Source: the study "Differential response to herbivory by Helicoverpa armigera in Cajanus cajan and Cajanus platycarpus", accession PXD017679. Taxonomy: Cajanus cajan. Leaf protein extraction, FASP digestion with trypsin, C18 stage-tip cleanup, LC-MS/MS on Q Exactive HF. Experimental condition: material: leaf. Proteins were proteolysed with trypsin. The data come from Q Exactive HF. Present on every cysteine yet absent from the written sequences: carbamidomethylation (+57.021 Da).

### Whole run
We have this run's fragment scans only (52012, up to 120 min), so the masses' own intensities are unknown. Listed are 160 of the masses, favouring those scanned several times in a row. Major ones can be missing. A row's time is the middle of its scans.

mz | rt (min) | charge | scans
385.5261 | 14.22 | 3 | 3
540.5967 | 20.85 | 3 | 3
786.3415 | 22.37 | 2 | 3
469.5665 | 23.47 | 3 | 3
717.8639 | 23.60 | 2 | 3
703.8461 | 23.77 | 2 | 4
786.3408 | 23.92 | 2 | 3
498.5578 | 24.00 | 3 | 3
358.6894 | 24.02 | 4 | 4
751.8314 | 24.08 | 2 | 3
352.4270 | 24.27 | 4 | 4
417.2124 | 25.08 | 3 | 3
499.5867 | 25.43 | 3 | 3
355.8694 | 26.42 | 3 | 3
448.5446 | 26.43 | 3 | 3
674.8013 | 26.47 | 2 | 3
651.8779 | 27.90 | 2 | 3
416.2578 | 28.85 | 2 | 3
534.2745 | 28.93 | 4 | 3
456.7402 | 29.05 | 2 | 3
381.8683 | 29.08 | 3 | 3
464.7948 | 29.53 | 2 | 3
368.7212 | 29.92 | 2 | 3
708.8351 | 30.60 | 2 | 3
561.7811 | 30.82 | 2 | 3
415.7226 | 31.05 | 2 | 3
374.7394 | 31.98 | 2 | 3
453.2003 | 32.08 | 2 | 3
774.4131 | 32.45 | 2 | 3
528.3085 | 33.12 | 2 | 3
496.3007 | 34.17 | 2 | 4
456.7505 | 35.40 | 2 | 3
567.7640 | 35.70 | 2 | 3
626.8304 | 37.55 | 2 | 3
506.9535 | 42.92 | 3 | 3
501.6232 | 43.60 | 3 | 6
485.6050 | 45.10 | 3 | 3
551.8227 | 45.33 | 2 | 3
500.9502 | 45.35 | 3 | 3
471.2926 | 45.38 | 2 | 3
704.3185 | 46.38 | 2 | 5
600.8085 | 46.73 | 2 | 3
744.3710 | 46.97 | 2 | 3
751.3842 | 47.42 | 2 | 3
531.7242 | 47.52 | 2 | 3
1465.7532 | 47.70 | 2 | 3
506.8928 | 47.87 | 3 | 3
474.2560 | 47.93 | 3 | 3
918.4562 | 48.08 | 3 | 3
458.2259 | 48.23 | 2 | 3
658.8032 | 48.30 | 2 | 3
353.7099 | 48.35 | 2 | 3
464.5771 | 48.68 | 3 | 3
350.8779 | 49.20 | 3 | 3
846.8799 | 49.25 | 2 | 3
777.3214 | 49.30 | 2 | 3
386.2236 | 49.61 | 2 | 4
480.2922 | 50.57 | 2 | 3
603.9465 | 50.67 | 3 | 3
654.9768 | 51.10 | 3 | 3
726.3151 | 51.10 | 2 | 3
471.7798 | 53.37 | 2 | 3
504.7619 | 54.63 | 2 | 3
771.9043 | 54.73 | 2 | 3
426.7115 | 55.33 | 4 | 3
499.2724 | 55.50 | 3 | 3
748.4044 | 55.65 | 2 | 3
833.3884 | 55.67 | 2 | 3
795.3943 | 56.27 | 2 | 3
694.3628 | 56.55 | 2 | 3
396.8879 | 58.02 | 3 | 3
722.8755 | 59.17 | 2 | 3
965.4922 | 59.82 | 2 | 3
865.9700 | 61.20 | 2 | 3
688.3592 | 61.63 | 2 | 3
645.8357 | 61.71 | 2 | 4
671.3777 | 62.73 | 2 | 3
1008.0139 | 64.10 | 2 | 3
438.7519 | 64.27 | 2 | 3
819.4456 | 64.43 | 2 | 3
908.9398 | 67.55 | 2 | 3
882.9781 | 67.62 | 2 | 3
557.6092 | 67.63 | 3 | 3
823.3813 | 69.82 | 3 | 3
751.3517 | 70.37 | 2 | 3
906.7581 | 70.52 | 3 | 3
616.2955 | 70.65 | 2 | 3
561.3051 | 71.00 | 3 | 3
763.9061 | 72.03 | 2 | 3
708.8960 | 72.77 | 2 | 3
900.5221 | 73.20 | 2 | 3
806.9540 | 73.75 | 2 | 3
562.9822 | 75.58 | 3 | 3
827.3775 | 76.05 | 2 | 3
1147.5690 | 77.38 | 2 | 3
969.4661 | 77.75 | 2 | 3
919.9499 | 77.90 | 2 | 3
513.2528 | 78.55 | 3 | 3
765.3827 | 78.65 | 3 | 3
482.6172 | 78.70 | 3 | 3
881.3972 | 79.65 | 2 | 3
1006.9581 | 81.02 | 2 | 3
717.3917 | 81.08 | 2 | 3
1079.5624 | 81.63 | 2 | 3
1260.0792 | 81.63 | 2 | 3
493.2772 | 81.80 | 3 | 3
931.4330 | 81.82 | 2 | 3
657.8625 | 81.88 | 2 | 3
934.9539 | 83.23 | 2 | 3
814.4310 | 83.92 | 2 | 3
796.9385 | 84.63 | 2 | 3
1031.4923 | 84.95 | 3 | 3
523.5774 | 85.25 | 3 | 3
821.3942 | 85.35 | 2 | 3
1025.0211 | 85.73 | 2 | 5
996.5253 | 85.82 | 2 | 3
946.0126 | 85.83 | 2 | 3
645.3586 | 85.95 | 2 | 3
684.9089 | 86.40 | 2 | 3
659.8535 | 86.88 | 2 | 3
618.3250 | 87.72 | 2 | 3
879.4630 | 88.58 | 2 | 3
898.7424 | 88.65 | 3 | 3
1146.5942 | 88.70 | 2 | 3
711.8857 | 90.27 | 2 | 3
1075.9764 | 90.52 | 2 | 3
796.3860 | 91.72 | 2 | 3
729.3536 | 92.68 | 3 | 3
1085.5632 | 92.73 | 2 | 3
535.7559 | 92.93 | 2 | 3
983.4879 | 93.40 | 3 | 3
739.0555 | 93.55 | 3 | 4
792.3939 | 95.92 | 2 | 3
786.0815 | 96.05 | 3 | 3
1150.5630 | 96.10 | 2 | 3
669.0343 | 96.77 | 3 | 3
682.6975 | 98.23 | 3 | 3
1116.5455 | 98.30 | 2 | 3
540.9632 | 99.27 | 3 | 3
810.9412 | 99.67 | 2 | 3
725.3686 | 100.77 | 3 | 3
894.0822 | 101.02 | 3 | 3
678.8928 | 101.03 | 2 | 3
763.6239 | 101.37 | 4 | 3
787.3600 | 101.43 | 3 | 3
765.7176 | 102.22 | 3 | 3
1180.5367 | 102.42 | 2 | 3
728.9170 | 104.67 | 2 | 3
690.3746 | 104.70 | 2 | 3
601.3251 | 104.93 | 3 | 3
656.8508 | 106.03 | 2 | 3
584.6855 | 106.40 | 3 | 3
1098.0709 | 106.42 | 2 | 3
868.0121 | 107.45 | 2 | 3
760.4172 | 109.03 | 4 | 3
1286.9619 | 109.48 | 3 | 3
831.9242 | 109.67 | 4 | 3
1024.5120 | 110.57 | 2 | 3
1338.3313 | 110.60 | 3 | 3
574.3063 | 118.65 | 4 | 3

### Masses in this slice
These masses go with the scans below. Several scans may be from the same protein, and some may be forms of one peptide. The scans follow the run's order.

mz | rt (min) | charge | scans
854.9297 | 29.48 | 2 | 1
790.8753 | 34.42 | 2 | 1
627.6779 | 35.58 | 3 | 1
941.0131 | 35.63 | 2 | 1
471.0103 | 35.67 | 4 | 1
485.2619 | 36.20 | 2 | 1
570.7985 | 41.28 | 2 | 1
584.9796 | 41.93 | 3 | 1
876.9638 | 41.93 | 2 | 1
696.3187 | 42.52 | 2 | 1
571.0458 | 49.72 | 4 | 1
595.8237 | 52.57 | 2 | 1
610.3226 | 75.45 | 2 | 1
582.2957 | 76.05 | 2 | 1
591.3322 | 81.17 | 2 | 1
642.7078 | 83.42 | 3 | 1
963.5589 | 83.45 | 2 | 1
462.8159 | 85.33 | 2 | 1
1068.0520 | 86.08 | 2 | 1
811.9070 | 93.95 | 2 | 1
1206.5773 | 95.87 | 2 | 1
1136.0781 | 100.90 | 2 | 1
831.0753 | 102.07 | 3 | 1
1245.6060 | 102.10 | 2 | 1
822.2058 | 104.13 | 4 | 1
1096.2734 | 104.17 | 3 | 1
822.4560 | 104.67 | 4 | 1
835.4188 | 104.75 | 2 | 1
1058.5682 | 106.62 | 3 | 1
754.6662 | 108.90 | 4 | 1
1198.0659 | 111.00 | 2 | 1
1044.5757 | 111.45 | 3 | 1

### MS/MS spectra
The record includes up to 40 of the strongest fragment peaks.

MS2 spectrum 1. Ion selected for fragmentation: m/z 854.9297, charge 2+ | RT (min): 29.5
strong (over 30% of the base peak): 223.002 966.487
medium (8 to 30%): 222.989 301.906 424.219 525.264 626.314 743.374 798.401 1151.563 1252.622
Possible sequences:
  KNDVTGQPATATTGGYK	very likely
Assignments:
966.487 → y10
1252.622 → y13
626.314 → y6
1151.563 → y12
743.374 → b7
525.264 → y5
798.401 → y8
424.219 → y4

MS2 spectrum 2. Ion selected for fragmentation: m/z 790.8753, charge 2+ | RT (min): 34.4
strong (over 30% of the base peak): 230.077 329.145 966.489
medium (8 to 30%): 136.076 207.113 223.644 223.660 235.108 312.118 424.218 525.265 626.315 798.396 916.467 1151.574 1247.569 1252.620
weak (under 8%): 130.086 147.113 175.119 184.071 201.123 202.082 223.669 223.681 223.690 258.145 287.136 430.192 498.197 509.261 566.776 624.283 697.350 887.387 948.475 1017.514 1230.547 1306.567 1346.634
Relative to scan 1, the neutral mass is about 128.11 Da lighter. The peaks in common include scan 1's y4, y5, y6, y8, y10, y12 and y13.
Possible sequences:
  NDVTGQPATATTGGYK	very likely
Assignments:
966.489 → y10
230.077 → b2
329.145 → b3
1252.620 → y13
136.076 → imm Y
1151.574 → y12
626.315 → y6
798.396 → y8
525.265 → y5
312.118 → b3-NH3
424.218 → y4
202.082 → a2
258.145 → int VTG
430.192 → b4
201.123 → int VT
697.350 → y7
130.086 → y1-NH3
948.475 → y10-H2O
147.113 → y1
287.136 → int TGQ

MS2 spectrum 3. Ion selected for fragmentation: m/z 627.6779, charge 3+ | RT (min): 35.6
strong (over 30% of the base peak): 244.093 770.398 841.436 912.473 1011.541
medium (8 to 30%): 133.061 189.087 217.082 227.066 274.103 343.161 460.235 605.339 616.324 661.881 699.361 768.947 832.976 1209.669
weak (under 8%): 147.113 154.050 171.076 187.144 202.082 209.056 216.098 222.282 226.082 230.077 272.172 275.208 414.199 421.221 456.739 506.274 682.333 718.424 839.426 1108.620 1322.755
Possible sequences:
  SEGATILTGGSRPEHLKK	near certain
Assignments:
832.976 → y16(2+)
189.087 → a2
217.082 → b2
274.103 → b3
661.881 → y12(2+)
768.947 → y14(2+)
1209.669 → y11
605.339 → y11(2+)
718.424 → y13(2+)
1108.620 → y10
1322.755 → y12
275.208 → y2
147.113 → y1
216.098 → int TGG
202.082 → int GGS

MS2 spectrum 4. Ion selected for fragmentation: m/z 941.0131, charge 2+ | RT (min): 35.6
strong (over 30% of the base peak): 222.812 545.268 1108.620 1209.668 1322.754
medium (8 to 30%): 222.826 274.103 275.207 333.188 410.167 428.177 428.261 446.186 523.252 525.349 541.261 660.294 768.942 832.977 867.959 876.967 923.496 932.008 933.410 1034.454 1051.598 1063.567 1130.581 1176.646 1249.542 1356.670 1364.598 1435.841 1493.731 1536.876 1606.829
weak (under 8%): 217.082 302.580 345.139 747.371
Same neutral mass as scan 3, at another charge and at about the same time. Recurring here: that scan's b2, b3, y2, y10, y11, y12, y14(2+) and y16(2+).
Possible sequences:
  SEGATILTGGSRPEHLKK	near certain
Assignments:
1209.668 → y11
1322.754 → y12
1108.620 → y10
867.959 → b17(2+)
428.177 → b5-H2O
932.008 → parent-H2O(2+)
541.261 → b6-H2O
1435.841 → y13
1606.829 → b16
274.103 → b3
275.207 → y2
1493.731 → b15
1051.598 → y9
446.186 → b5
768.942 → y14(2+)
1130.581 → b12
525.349 → y4
1536.876 → y14
1356.670 → b14
832.977 → y16(2+)
747.371 → b15(2+)
345.139 → b4
217.082 → b2

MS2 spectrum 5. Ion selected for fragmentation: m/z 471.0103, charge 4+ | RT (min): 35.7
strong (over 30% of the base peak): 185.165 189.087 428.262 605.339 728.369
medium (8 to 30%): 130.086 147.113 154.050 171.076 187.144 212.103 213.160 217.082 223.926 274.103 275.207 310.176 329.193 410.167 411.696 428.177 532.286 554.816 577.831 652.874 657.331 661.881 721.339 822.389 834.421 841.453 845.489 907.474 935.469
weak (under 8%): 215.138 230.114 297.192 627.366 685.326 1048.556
Same neutral mass as scan 3, in a different charge state and at about the same time. Shared peaks include that scan's b2, b3, y1, y2, y11(2+) and y12(2+).
Possible sequences:
  SEGATILTGGSRPEHLKK	very likely
Assignments:
189.087 → a2
605.339 → y11(2+)
554.816 → y10(2+)
661.881 → y12(2+)
147.113 → y1
275.207 → y2
217.082 → b2
130.086 → y1-NH3
212.103 → int GAT-H2O
652.874 → y12-H2O(2+)
274.103 → b3
428.177 → b5-H2O
230.114 → int GAT
Probably co-isolated: VLANDVGPR [z=2] - b2 213.160, y3 329.193, y4 428.262, y6 657.331, y7 728.369, y8 841.453

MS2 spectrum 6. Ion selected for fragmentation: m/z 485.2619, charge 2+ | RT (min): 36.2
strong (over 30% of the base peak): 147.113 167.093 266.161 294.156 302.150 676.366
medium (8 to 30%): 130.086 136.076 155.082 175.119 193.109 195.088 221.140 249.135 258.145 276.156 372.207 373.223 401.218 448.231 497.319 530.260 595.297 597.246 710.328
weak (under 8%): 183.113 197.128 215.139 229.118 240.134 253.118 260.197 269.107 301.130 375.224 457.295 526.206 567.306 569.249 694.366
Possible sequences:
  HMQEALLK	likely
Assignments:
147.113 → y1
130.086 → y1-NH3
710.328 → b6
597.246 → b5
260.197 → y2
526.206 → b4
269.107 → b2
569.249 → a5

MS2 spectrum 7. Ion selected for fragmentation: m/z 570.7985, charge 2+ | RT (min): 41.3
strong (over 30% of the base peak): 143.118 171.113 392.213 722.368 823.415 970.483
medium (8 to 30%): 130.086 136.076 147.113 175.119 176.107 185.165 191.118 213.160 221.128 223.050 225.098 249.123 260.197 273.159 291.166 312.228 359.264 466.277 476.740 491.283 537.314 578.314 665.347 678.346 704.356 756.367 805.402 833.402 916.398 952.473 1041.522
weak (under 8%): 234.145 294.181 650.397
Possible sequences:
  VAFTGSSVTGSK	near certain
Assignments:
722.368 → y8
823.415 → y9
392.213 → y4
970.483 → y10
171.113 → b2
143.118 → a2
221.128 → int FT-CO
147.113 → y1
1041.522 → y11
665.347 → y7
291.166 → y3
578.314 → y6
249.123 → int FT
805.402 → y9-H2O
491.283 → y5
704.356 → y8-H2O
952.473 → y10-H2O
130.086 → y1-NH3
273.159 → y3-H2O
476.740 → y10-H2O(2+)
234.145 → y2

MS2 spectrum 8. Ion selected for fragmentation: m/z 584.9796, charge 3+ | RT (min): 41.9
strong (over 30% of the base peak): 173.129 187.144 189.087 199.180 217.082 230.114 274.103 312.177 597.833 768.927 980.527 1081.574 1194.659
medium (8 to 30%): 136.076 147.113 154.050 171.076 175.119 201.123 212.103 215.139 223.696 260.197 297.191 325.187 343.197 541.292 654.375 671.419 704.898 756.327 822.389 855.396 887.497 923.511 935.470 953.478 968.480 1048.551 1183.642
Relative to scan 4, this peptide measures about 128.09 Da lighter. Recurring here: that scan's b2 and b3. Shifted by that mass: scan 4's y2 to 147.113 (y1 here), y9 to 923.511 (y8 here), y10 to 980.527 (y9 here), y11 to 1081.574 (y10 here), y12 to 1194.659 (y11 here).
Possible sequences:
  SEGATILTGGSRPEHLK	near certain
Assignments:
1081.574 → y10
189.087 → a2
1194.659 → y11
980.527 → y9
217.082 → b2
274.103 → b3
597.833 → y11(2+)
187.144 → int TI-CO
768.927 → y15(2+)
312.177 → y5(2+)
230.114 → int GAT
541.292 → y10(2+)
704.898 → y13(2+)
212.103 → int GAT-H2O
215.139 → int TI
654.375 → y12(2+)
147.113 → y1
260.197 → y2
923.511 → y8
343.197 → int GATI

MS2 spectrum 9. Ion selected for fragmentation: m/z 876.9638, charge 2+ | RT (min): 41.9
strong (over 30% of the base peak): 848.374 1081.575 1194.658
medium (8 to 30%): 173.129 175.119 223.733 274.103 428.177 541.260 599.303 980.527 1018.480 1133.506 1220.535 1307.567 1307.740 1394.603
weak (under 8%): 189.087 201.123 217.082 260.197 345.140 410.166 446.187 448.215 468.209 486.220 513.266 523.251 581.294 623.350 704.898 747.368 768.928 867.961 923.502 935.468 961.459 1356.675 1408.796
The same neutral mass as scan 8, at another charge and at about the same time. Shared peaks include that scan's b3, y2, y8, y9, y10, y11, y13(2+) and y15(2+).
Possible sequences:
  SEGATILTGGSRPEHLK	near certain
Assignments:
1081.575 → y10
1194.658 → y11
980.527 → y9
1307.740 → y12
274.103 → b3
428.177 → b5-H2O
541.260 → b6-H2O
1408.796 → y13
1356.675 → b14
867.961 → parent-H2O(2+)
446.187 → b5
923.502 → y8
704.898 → y13(2+)
260.197 → y2
768.928 → y15(2+)
747.368 → b15(2+)
623.350 → y5
345.140 → b4
217.082 → b2
189.087 → a2

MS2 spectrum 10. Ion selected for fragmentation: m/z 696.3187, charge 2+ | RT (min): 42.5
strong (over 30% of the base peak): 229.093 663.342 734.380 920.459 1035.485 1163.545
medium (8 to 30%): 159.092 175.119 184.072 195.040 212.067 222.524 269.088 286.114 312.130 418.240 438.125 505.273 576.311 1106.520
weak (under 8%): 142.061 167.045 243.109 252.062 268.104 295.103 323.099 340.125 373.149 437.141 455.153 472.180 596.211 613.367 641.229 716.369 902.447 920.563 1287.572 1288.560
Possible sequences:
  NNGADWASASGSVR	near certain
Assignments:
734.380 → y8
663.342 → y7
920.459 → y9
1035.485 → y10
1163.545 → y12
229.093 → b2
286.114 → b3
1106.520 → y11
576.311 → y6
212.067 → b2-NH3
175.119 → y1
159.092 → imm W
505.273 → y5
269.088 → b3-NH3
418.240 → y4
455.153 → b5-NH3
902.447 → y9-H2O
472.180 → b5
716.369 → y8-H2O
340.125 → b4-NH3
268.104 → b3-H2O
243.109 → int NGA
373.149 → int ADW
641.229 → b6-NH3

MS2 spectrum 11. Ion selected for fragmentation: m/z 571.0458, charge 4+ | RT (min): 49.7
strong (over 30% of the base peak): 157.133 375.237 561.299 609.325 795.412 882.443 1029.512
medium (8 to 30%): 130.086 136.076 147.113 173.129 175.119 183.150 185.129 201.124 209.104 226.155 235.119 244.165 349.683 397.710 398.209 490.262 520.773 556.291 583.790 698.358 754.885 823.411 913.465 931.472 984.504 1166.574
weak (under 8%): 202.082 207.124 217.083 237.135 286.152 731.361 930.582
Possible sequences:
  LASLNHHAASLHFSPHADLSR	near certain
Assignments:
795.412 → y7
882.443 → y8
1029.512 → y9
561.299 → y5
375.237 → y3
157.133 → a2
175.119 → y1
823.411 → y15(2+)
349.683 → y6(2+)
185.129 → b2
583.790 → y10(2+)
201.124 → int SL
698.358 → y6
490.262 → y4
398.209 → y7(2+)
173.129 → int SL-CO
754.885 → y14(2+)
1166.574 → y10
984.504 → b10-H2O
235.119 → int PH
244.165 → a3
209.104 → int HA
207.124 → int PH-CO

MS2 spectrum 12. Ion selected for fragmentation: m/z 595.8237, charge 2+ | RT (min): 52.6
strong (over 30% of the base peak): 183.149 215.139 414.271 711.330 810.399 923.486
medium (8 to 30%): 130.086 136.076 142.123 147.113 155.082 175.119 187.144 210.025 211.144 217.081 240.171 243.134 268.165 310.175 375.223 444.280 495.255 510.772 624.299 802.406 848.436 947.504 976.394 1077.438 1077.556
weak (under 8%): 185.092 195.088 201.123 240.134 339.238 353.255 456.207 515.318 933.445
Possible sequences:
  LGPIVSEGQYK	near certain
Assignments:
810.399 → y7
183.149 → int PI-CO
711.330 → y6
923.486 → y8
211.144 → int PI
268.165 → b3
155.082 → int GP
147.113 → y1
495.255 → y4
240.171 → a3
130.086 → y1-NH3
136.076 → imm Y
510.772 → y9(2+)
310.175 → y2
1077.556 → y10
624.299 → y5
217.081 → int SE

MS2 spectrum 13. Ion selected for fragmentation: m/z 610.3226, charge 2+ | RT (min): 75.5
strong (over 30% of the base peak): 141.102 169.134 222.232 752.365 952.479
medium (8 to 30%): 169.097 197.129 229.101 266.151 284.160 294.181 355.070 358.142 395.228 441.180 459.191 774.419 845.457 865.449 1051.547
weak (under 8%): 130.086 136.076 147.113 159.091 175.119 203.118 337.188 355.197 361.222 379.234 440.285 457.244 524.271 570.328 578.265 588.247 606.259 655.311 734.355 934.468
Possible sequences:
  APVSLPMETFK	near certain
Assignments:
752.365 → y6
952.479 → y8
169.134 → int PV-CO
141.102 → a2
169.097 → b2
1051.547 → y9
358.142 → int PME
459.191 → int PMET
395.228 → y3
197.129 → int PV
294.181 → y2
266.151 → int PVS-H2O
865.449 → y7
284.160 → int PVS
229.101 → int PM
147.113 → y1
524.271 → y4
734.355 → y6-H2O
337.188 → b4-H2O
655.311 → y5
130.086 → y1-NH3
355.197 → b4
606.259 → int PMETF
934.468 → y8-H2O

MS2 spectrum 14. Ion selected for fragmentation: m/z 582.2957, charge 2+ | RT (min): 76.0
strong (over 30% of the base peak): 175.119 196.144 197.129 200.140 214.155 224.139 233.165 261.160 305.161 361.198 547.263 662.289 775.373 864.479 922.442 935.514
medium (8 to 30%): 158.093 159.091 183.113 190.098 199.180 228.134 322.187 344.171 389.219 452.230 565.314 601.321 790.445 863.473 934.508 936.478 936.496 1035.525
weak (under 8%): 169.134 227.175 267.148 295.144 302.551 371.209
Possible sequences:
  QLFIDGEWR	near certain
Assignments:
175.119 → y1
922.442 → y7
662.289 → y5
547.263 → y4
361.198 → y2
233.165 → int LF-CO
775.373 → y6
261.160 → int LF
214.155 → a2
224.139 → b2-H2O
158.093 → y1-NH3
159.091 → imm W
389.219 → b3
344.171 → y2-NH3
1035.525 → y8
371.209 → b3-H2O

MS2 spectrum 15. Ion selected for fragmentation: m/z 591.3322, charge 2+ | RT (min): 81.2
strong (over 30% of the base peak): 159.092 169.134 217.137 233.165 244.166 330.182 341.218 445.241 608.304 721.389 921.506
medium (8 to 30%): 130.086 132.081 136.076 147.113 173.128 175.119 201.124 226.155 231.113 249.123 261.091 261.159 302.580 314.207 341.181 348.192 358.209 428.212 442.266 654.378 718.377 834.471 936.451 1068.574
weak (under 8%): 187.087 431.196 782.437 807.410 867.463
Possible sequences:
  LFSLLYSNPK	near certain
Assignments:
233.165 → a2
244.166 → y2
921.506 → y8
721.389 → y6
608.304 → y5
330.182 → b3-H2O
445.241 → y4
173.128 → int SL-CO
136.076 → imm Y
261.159 → b2
201.124 → int SL
147.113 → y1
226.155 → y2-H2O
314.207 → int SLL
130.086 → y1-NH3
358.209 → y3
348.192 → b3
341.181 → y3-NH3
1068.574 → y9
428.212 → y4-NH3
834.471 → y7

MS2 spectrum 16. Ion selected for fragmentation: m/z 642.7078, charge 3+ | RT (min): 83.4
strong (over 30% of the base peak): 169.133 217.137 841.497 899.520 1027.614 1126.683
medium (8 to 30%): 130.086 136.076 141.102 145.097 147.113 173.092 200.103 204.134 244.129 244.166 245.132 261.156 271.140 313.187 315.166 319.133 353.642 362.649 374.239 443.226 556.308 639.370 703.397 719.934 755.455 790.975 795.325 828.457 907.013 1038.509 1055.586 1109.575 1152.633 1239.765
Possible sequences:
  IMTAAAQLVKPVSLELGGK	near certain
Assignments:
899.520 → y9
217.137 → a2
1126.683 → y11
841.497 → y17(2+)
374.239 → y4
261.156 → y3
147.113 → y1
703.397 → y7
173.092 → int TA
245.132 → b2
244.129 → y3-NH3
1239.765 → y12
130.086 → y1-NH3
790.975 → y16(2+)
719.934 → y14(2+)
755.455 → y15(2+)
200.103 → int AQ
204.134 → y2
313.187 → int AQL
639.370 → int PVSLEL
907.013 → y18(2+)
271.140 → int AAQ
315.166 → int TAAA
145.097 → int TA-CO

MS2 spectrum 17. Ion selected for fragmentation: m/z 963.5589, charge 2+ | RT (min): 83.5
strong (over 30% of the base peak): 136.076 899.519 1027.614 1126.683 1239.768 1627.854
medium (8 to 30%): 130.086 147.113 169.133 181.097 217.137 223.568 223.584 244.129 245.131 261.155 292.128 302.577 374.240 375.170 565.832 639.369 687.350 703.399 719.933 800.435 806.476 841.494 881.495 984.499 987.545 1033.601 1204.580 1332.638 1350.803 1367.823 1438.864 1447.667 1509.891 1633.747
The same neutral mass as scan 16, in a different charge state and at about the same time. Recurring here: scan 16's y1, y3, y4, y7, y11, y12, y14(2+) and y17(2+).
Possible sequences:
  IMTAAAQLVKPVSLELGGK	near certain
Assignments:
1126.683 → y11
1239.768 → y12
374.240 → y4
261.155 → y3
217.137 → a2
245.131 → b2
1438.864 → y14
800.435 → b8
1350.803 → y13-NH3
147.113 → y1
703.399 → y7
719.933 → y14(2+)
881.495 → b9-H2O
1509.891 → y15
687.350 → b7
244.129 → y3-NH3
841.494 → y17(2+)
130.086 → y1-NH3
375.170 → int MTAA
639.369 → int PVSLEL
1367.823 → y13

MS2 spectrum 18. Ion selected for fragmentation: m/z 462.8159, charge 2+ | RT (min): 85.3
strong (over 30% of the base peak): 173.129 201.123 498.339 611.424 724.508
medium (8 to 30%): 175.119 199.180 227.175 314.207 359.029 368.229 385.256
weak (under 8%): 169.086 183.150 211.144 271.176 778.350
Possible sequences:
  TVLLIPLR	near certain
Assignments:
173.129 → a2
724.508 → y6
611.424 → y5
498.339 → y4
201.123 → b2
385.256 → y3
368.229 → y3-NH3
175.119 → y1
314.207 → b3
227.175 → int LL
199.180 → int LL-CO
211.144 → int IP
183.150 → int IP-CO
271.176 → y2-NH3

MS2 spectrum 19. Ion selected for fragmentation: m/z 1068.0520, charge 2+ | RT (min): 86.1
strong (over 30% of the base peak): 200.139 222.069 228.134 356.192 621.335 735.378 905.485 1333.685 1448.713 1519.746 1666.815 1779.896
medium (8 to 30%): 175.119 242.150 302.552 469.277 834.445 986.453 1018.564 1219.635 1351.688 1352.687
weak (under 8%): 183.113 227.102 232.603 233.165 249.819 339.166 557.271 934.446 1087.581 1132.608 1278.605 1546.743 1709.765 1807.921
Possible sequences:
  NIQIFADNSNLAVNPSYVR	near certain
Assignments:
1666.815 → y15
735.378 → y6
200.139 → a2
356.192 → b3
621.335 → y5
905.485 → y8
1519.746 → y14
1333.685 → y12
1448.713 → y13
228.134 → b2
1779.896 → y16
1219.635 → y11
469.277 → b4
242.150 → int IQ
834.445 → y7
175.119 → y1
1018.564 → y9
986.453 → b9-NH3
339.166 → b3-NH3
1132.608 → y10

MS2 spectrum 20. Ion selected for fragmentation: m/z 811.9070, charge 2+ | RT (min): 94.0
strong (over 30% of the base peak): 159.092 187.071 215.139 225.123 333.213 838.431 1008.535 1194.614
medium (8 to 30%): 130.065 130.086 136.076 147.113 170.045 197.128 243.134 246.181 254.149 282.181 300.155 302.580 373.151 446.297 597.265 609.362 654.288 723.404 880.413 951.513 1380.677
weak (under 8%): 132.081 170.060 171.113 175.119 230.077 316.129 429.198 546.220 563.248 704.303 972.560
Possible sequences:
  ELGEWGLDNYLSVK	near certain
Assignments:
1008.535 → y9
187.071 → int GE
215.139 → a2
159.092 → imm W
1194.614 → y10
838.431 → y7
333.213 → y3
225.123 → b2-H2O
147.113 → y1
951.513 → y8
723.404 → y6
1380.677 → y12
446.297 → y4
609.362 → y5
597.265 → b5-H2O
130.086 → y1-NH3
654.288 → b6-H2O
136.076 → imm Y
300.155 → b3
243.134 → b2
246.181 → y2
373.151 → int GEW
429.198 → b4
230.077 → int DN
171.113 → int LG
316.129 → int EW

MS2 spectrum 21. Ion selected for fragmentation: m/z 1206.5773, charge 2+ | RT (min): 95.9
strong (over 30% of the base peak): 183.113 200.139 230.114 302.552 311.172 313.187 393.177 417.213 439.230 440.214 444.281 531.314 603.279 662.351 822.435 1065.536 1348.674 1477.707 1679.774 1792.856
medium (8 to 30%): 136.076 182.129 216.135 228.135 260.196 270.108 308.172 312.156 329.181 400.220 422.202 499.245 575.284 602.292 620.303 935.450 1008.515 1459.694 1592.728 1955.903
Possible sequences:
  QVTQYISDEPWGWYQSPSKL	near certain
Assignments:
1348.674 → y11
230.114 → int TQ
444.281 → y4
1679.774 → y14
603.279 → b5-NH3
531.314 → y5
200.139 → a2
822.435 → y7
1065.536 → y9
393.177 → int TQY
440.214 → b4-NH3
313.187 → int PSK
1792.856 → y15
439.230 → b4-H2O
311.172 → b3-H2O
1477.707 → y12
312.156 → b3-NH3
228.135 → b2
1592.728 → y13
136.076 → imm Y
260.196 → y2
400.220 → int SPSK
1459.694 → y12-H2O
1008.515 → y8
620.303 → b5
329.181 → b3
1955.903 → y16
602.292 → b5-H2O
216.135 → int SK
935.450 → b8

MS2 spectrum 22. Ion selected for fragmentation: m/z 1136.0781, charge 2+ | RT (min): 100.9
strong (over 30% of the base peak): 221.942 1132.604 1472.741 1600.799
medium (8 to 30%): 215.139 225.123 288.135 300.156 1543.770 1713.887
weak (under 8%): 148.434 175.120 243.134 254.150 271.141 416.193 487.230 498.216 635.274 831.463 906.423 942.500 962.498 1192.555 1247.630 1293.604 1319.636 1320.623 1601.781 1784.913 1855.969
Possible sequences:
  TWQAALGAPQDGIMTAELLER	near certain
Assignments:
1472.741 → y13
1600.799 → y15
1132.604 → y10
1713.887 → y16
1543.770 → y14
288.135 → b2
225.123 → int EL-H2O
215.139 → int EL-CO
1784.913 → y17
1855.969 → y18
175.120 → y1
416.193 → b3
487.230 → b4
1247.630 → y11
962.498 → y8
271.141 → int QAA
831.463 → y7
243.134 → int EL

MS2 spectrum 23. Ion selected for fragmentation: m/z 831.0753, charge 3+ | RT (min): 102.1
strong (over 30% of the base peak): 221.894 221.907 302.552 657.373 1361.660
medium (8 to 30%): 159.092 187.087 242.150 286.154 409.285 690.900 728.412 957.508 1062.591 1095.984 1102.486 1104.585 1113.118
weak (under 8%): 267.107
Possible sequences:
  AGIVWINCSQPCFTQAPWGGIK at M+1	very likely
Assignments:
657.373 → y6
1361.660 → y12
242.150 → b3
728.412 → y7
159.092 → imm W
957.508 → y9
1104.585 → y10

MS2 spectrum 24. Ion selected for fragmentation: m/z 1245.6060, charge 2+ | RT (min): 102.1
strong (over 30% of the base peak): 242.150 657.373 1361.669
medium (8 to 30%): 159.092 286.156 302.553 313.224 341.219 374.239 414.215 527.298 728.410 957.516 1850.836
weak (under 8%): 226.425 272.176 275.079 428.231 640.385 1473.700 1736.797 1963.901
Possible sequences:
  AGIVWINCSQPCFTQAPWGGIK	very likely
Assignments:
657.373 → y6
1361.669 → y12
242.150 → b3
728.410 → y7
527.298 → b5
957.516 → y9
414.215 → int WIN
374.239 → y4
1850.836 → y16
341.219 → b4
313.224 → a4
286.156 → int VW
159.092 → imm W
1736.797 → y15
1963.901 → y17
275.079 → int NC
640.385 → b6

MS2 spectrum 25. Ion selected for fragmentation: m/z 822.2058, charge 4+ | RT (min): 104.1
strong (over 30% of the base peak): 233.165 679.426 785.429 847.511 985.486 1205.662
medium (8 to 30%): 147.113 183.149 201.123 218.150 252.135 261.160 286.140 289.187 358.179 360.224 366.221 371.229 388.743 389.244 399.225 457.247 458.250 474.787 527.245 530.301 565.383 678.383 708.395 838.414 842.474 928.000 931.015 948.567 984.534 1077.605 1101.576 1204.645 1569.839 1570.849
Possible sequences:
  RIPVVNPATEQIIGDIPAATKEDVDLAVAAAK	very likely
Assignments:
679.426 → b6
785.429 → y16(2+)
1205.662 → b11
847.511 → b8
984.534 → y20(2+)
928.000 → y19(2+)
1570.849 → y16 M+1
565.383 → b5
1569.839 → y16
286.140 → int IGD
1077.605 → b10
948.567 → b9
530.301 → b10-H2O(2+)
360.224 → y4
218.150 → y2
474.787 → b9(2+)
399.225 → int IIGD
201.123 → y2-NH3
147.113 → y1
1101.576 → y11
527.245 → int PATEQ
289.187 → y3
388.743 → b7(2+)

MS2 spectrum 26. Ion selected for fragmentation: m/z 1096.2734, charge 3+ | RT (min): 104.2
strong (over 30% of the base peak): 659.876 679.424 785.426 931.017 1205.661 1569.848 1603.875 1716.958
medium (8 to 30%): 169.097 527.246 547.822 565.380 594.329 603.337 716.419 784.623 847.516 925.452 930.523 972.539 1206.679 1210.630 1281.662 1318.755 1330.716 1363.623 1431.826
Possible sequences:
  RIPVVNPATEQIIGDIPAATKEDVDLAVAAAK at M+1	very likely
Assignments:
1569.848 → y16
1603.875 → b15
785.426 → y16(2+)
679.424 → b6
1716.958 → b16
1205.661 → b11
659.876 → b12(2+)
603.337 → b11(2+)
1318.755 → b12
847.516 → b8
716.419 → b13(2+)
565.380 → b5
527.246 → int PATEQ
972.539 → y10
1431.826 → b13
1330.716 → y13
594.329 → b11-H2O(2+)
169.097 → int PA

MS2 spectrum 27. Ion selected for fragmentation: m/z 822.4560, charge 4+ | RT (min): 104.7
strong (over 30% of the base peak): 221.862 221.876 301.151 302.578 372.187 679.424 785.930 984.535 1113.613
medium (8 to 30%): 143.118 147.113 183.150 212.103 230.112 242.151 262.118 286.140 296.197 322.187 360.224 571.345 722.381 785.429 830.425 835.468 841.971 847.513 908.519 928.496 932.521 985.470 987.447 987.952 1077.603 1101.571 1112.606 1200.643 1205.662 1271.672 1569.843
Possible sequences:
  RIPVVNPATEQIIGDIPAATKEDVDLAVAAAK at M+1	very likely
Assignments:
679.424 → b6
984.535 → y20(2+)
785.930 → y16(2+) M+1
847.513 → b8
785.429 → y16(2+)
1205.662 → b11
1077.603 → b10
1569.843 → y16
242.151 → int AVA
841.971 → y17(2+)
147.113 → y1
286.140 → int IGD
296.197 → int PVV
1101.571 → y11
360.224 → y4

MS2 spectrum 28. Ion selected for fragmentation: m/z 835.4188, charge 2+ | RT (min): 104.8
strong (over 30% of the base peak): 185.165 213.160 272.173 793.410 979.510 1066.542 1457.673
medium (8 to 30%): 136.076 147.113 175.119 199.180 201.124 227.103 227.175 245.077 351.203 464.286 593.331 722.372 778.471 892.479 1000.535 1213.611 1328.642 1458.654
Possible sequences:
  IVEDFSSVAEELGFK	near certain
Assignments:
185.165 → a2
793.410 → y7
1066.542 → y10
1457.673 → y13
213.160 → b2
979.510 → y9
351.203 → y3
593.331 → y5
722.372 → y6
1328.642 → y12
464.286 → y4
147.113 → y1
1213.611 → y11
892.479 → y8
245.077 → int ED

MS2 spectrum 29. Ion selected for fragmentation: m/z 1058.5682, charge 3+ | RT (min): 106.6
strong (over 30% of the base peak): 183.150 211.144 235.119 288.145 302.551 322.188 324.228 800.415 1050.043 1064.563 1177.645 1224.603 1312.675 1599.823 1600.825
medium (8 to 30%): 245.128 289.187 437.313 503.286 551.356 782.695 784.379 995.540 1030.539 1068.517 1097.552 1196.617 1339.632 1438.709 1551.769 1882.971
Possible sequences:
  IPIINPATEDIIGNIPGGTKEDVELAVDAAK	very likely
Assignments:
1600.825 → y16 M+1
1599.823 → y16
211.144 → b2
800.415 → y16(2+)
324.228 → b3
1064.563 → b10
183.150 → a2
1177.645 → b11
437.313 → b4
551.356 → b5
1030.539 → y10
503.286 → y5
289.187 → y3
Probably co-isolated: HPALFIVDGVSSICALDFR [z=2] - b2 235.119, y2 322.188, y9 1068.517, y11 1224.603, y12 1339.632, y13 1438.709, y17 1882.971

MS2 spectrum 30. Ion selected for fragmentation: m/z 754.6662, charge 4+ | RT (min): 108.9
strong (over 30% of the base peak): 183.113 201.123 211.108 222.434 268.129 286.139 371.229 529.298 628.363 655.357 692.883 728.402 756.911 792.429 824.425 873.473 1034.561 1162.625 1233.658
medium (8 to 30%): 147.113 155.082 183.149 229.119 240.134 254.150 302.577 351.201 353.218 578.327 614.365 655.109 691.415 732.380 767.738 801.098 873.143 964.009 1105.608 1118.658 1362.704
Possible sequences:
  EVGLPPGVLNIVTGLGHEAGAPLASHPDVAK	very likely
Assignments:
1034.561 → y10
211.108 → b2-H2O
529.298 → y5
286.139 → b3
873.473 → y27(3+) M+1
1233.658 → y13
201.123 → a2
268.129 → b3-H2O
1162.625 → y12
824.425 → y8
371.229 → int IVTG
873.143 → y27(3+)
353.218 → int APLA
1362.704 → y14
254.150 → int PGV
229.119 → b2
147.113 → y1
964.009 → y20(2+)
351.201 → int PPGV
155.082 → int PG
578.327 → int PPGVLN
1105.608 → y11

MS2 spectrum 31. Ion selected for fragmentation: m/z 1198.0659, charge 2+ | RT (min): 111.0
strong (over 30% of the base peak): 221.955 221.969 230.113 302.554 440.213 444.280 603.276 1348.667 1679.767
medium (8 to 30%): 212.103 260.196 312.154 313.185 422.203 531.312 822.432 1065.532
Compared with scan 21, this peptide measures about 17.02 Da lighter. The peaks in common include scan 21's y2, y4, y5, y7, y9, y11 and y14. Shifted by that mass: that scan's b3 to 312.154, b5 to 603.276.
Possible sequences:
  [-17.0265]-QVTQYISDEPWGWYQSPSKL	near certain
Assignments:
440.213 → b4
603.276 → b5
230.113 → int TQ
1679.767 → y14
1348.667 → y11
444.280 → y4
422.203 → b4-H2O
531.312 → y5
312.154 → b3
313.185 → int PSK
822.432 → y7
1065.532 → y9
212.103 → int TQ-H2O
260.196 → y2

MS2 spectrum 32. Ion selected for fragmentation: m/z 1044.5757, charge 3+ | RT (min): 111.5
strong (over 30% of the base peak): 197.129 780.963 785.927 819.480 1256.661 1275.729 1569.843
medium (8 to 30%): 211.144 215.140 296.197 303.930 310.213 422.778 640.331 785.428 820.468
Possible sequences:
  IPVVNPATEQIIGDIPAATKEDVDLAVAAAK at M+2	toss-up
Assignments:
1569.843 → y16
1275.729 → b12
197.129 → int PV
785.927 → y16(2+) M+1
211.144 → b2
785.428 → y16(2+)
640.331 → int PATEQI
310.213 → b3
296.197 → int PVV

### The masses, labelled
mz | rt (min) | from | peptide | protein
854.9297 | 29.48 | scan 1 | KNDVTGQPATATTGGYK | Nicalin (A0A151TNY8)
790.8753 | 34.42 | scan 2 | NDVTGQPATATTGGYK | Nicalin (A0A151TNY8)
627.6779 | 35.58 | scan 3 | SEGATILTGGSRPEHLKK | aminobutyraldehyde dehydrogenase (A0A151R9E8)
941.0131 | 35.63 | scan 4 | SEGATILTGGSRPEHLKK | aminobutyraldehyde dehydrogenase (A0A151R9E8)
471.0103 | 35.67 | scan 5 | SEGATILTGGSRPEHLKK | aminobutyraldehyde dehydrogenase (A0A151R9E8)
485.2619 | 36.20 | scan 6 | HMQEALLK (uncertain) | Peptidoglycan binding-like domain-containing protein (A0A151T109), if the peptide is right
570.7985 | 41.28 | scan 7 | VAFTGSSVTGSK | a variant or close relative of aminobutyraldehyde dehydrogenase (A0A151R9E8)
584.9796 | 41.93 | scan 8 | SEGATILTGGSRPEHLK | aminobutyraldehyde dehydrogenase (A0A151R9E8)
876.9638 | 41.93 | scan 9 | SEGATILTGGSRPEHLK | aminobutyraldehyde dehydrogenase (A0A151R9E8)
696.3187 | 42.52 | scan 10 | NNGADWASASGSVR | aminobutyraldehyde dehydrogenase (A0A151R9E8)
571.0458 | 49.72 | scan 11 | LASLNHHAASLHFSPHADLSR | Nicalin (A0A151TNY8)
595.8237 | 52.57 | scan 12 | LGPIVSEGQYK | a variant or close relative of aminobutyraldehyde dehydrogenase (A0A151R9E8)
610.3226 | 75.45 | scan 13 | APVSLPMETFK | aminobutyraldehyde dehydrogenase (A0A151R9E8)
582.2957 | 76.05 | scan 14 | QLFIDGEWR | a variant or close relative of aminobutyraldehyde dehydrogenase (A0A151R9E8)
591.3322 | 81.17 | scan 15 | LFSLLYSNPK | Nicalin (A0A151TNY8)
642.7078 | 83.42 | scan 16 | IMTAAAQLVKPVSLELGGK | aminobutyraldehyde dehydrogenase (A0A151R9E8)
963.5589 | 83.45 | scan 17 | IMTAAAQLVKPVSLELGGK | aminobutyraldehyde dehydrogenase (A0A151R9E8)
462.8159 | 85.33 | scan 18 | TVLLIPLR | Nicalin (A0A151TNY8)
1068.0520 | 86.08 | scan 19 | NIQIFADNSNLAVNPSYVR | Nicalin (A0A151TNY8)
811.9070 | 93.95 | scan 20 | ELGEWGLDNYLSVK | aminobutyraldehyde dehydrogenase (A0A151R9E8)
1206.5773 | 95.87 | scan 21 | QVTQYISDEPWGWYQSPSKL | aminobutyraldehyde dehydrogenase (A0A151R9E8)
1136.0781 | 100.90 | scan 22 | TWQAALGAPQDGIMTAELLER | Peptidoglycan binding-like domain-containing protein (A0A151T109)
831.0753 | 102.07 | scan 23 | AGIVWINCSQPCFTQAPWGGIK at M+1 | aminobutyraldehyde dehydrogenase (A0A151R9E8)
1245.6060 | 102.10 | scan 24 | AGIVWINCSQPCFTQAPWGGIK | aminobutyraldehyde dehydrogenase (A0A151R9E8)
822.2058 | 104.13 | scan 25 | RIPVVNPATEQIIGDIPAATKEDVDLAVAAAK | aminobutyraldehyde dehydrogenase (A0A151R9E8)
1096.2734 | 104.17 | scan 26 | RIPVVNPATEQIIGDIPAATKEDVDLAVAAAK at M+1 | aminobutyraldehyde dehydrogenase (A0A151R9E8)
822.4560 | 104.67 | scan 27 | RIPVVNPATEQIIGDIPAATKEDVDLAVAAAK at M+1 | aminobutyraldehyde dehydrogenase (A0A151R9E8)
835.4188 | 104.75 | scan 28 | IVEDFSSVAEELGFK | Nicalin (A0A151TNY8)
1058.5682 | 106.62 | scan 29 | IPIINPATEDIIGNIPGGTKEDVELAVDAAK | a variant or close relative of aminobutyraldehyde dehydrogenase (A0A151R9E8)
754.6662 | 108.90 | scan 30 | EVGLPPGVLNIVTGLGHEAGAPLASHPDVAK | a variant or close relative of aminobutyraldehyde dehydrogenase (A0A151R9E8)
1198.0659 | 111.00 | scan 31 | [-17.0265]-QVTQYISDEPWGWYQSPSKL | aminobutyraldehyde dehydrogenase (A0A151R9E8)
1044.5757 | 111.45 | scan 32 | IPVVNPATEQIIGDIPAATKEDVDLAVAAAK at M+2 (uncertain) | aminobutyraldehyde dehydrogenase (A0A151R9E8), if the peptide is right

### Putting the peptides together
- Scans 1, 2, 11, 15, 18, 19 and 28: 7 peptides of Nicalin (KK1_022347, A0A151TNY8). These scans cover residues 55-83, 169-185, 258-267, 336-350 and 432-450 of its 562 residues.
- Scans 3, 4, 5, 7, 8, 9, 10, 12, 13, 14, 16, 17, 20, 21, 23, 24, 25, 26, 27, 29, 30 and 31: 14 peptides of aminobutyraldehyde dehydrogenase (KK1_039741, A0A151R9E8) or of its close relatives. Scan 32 may belong here too.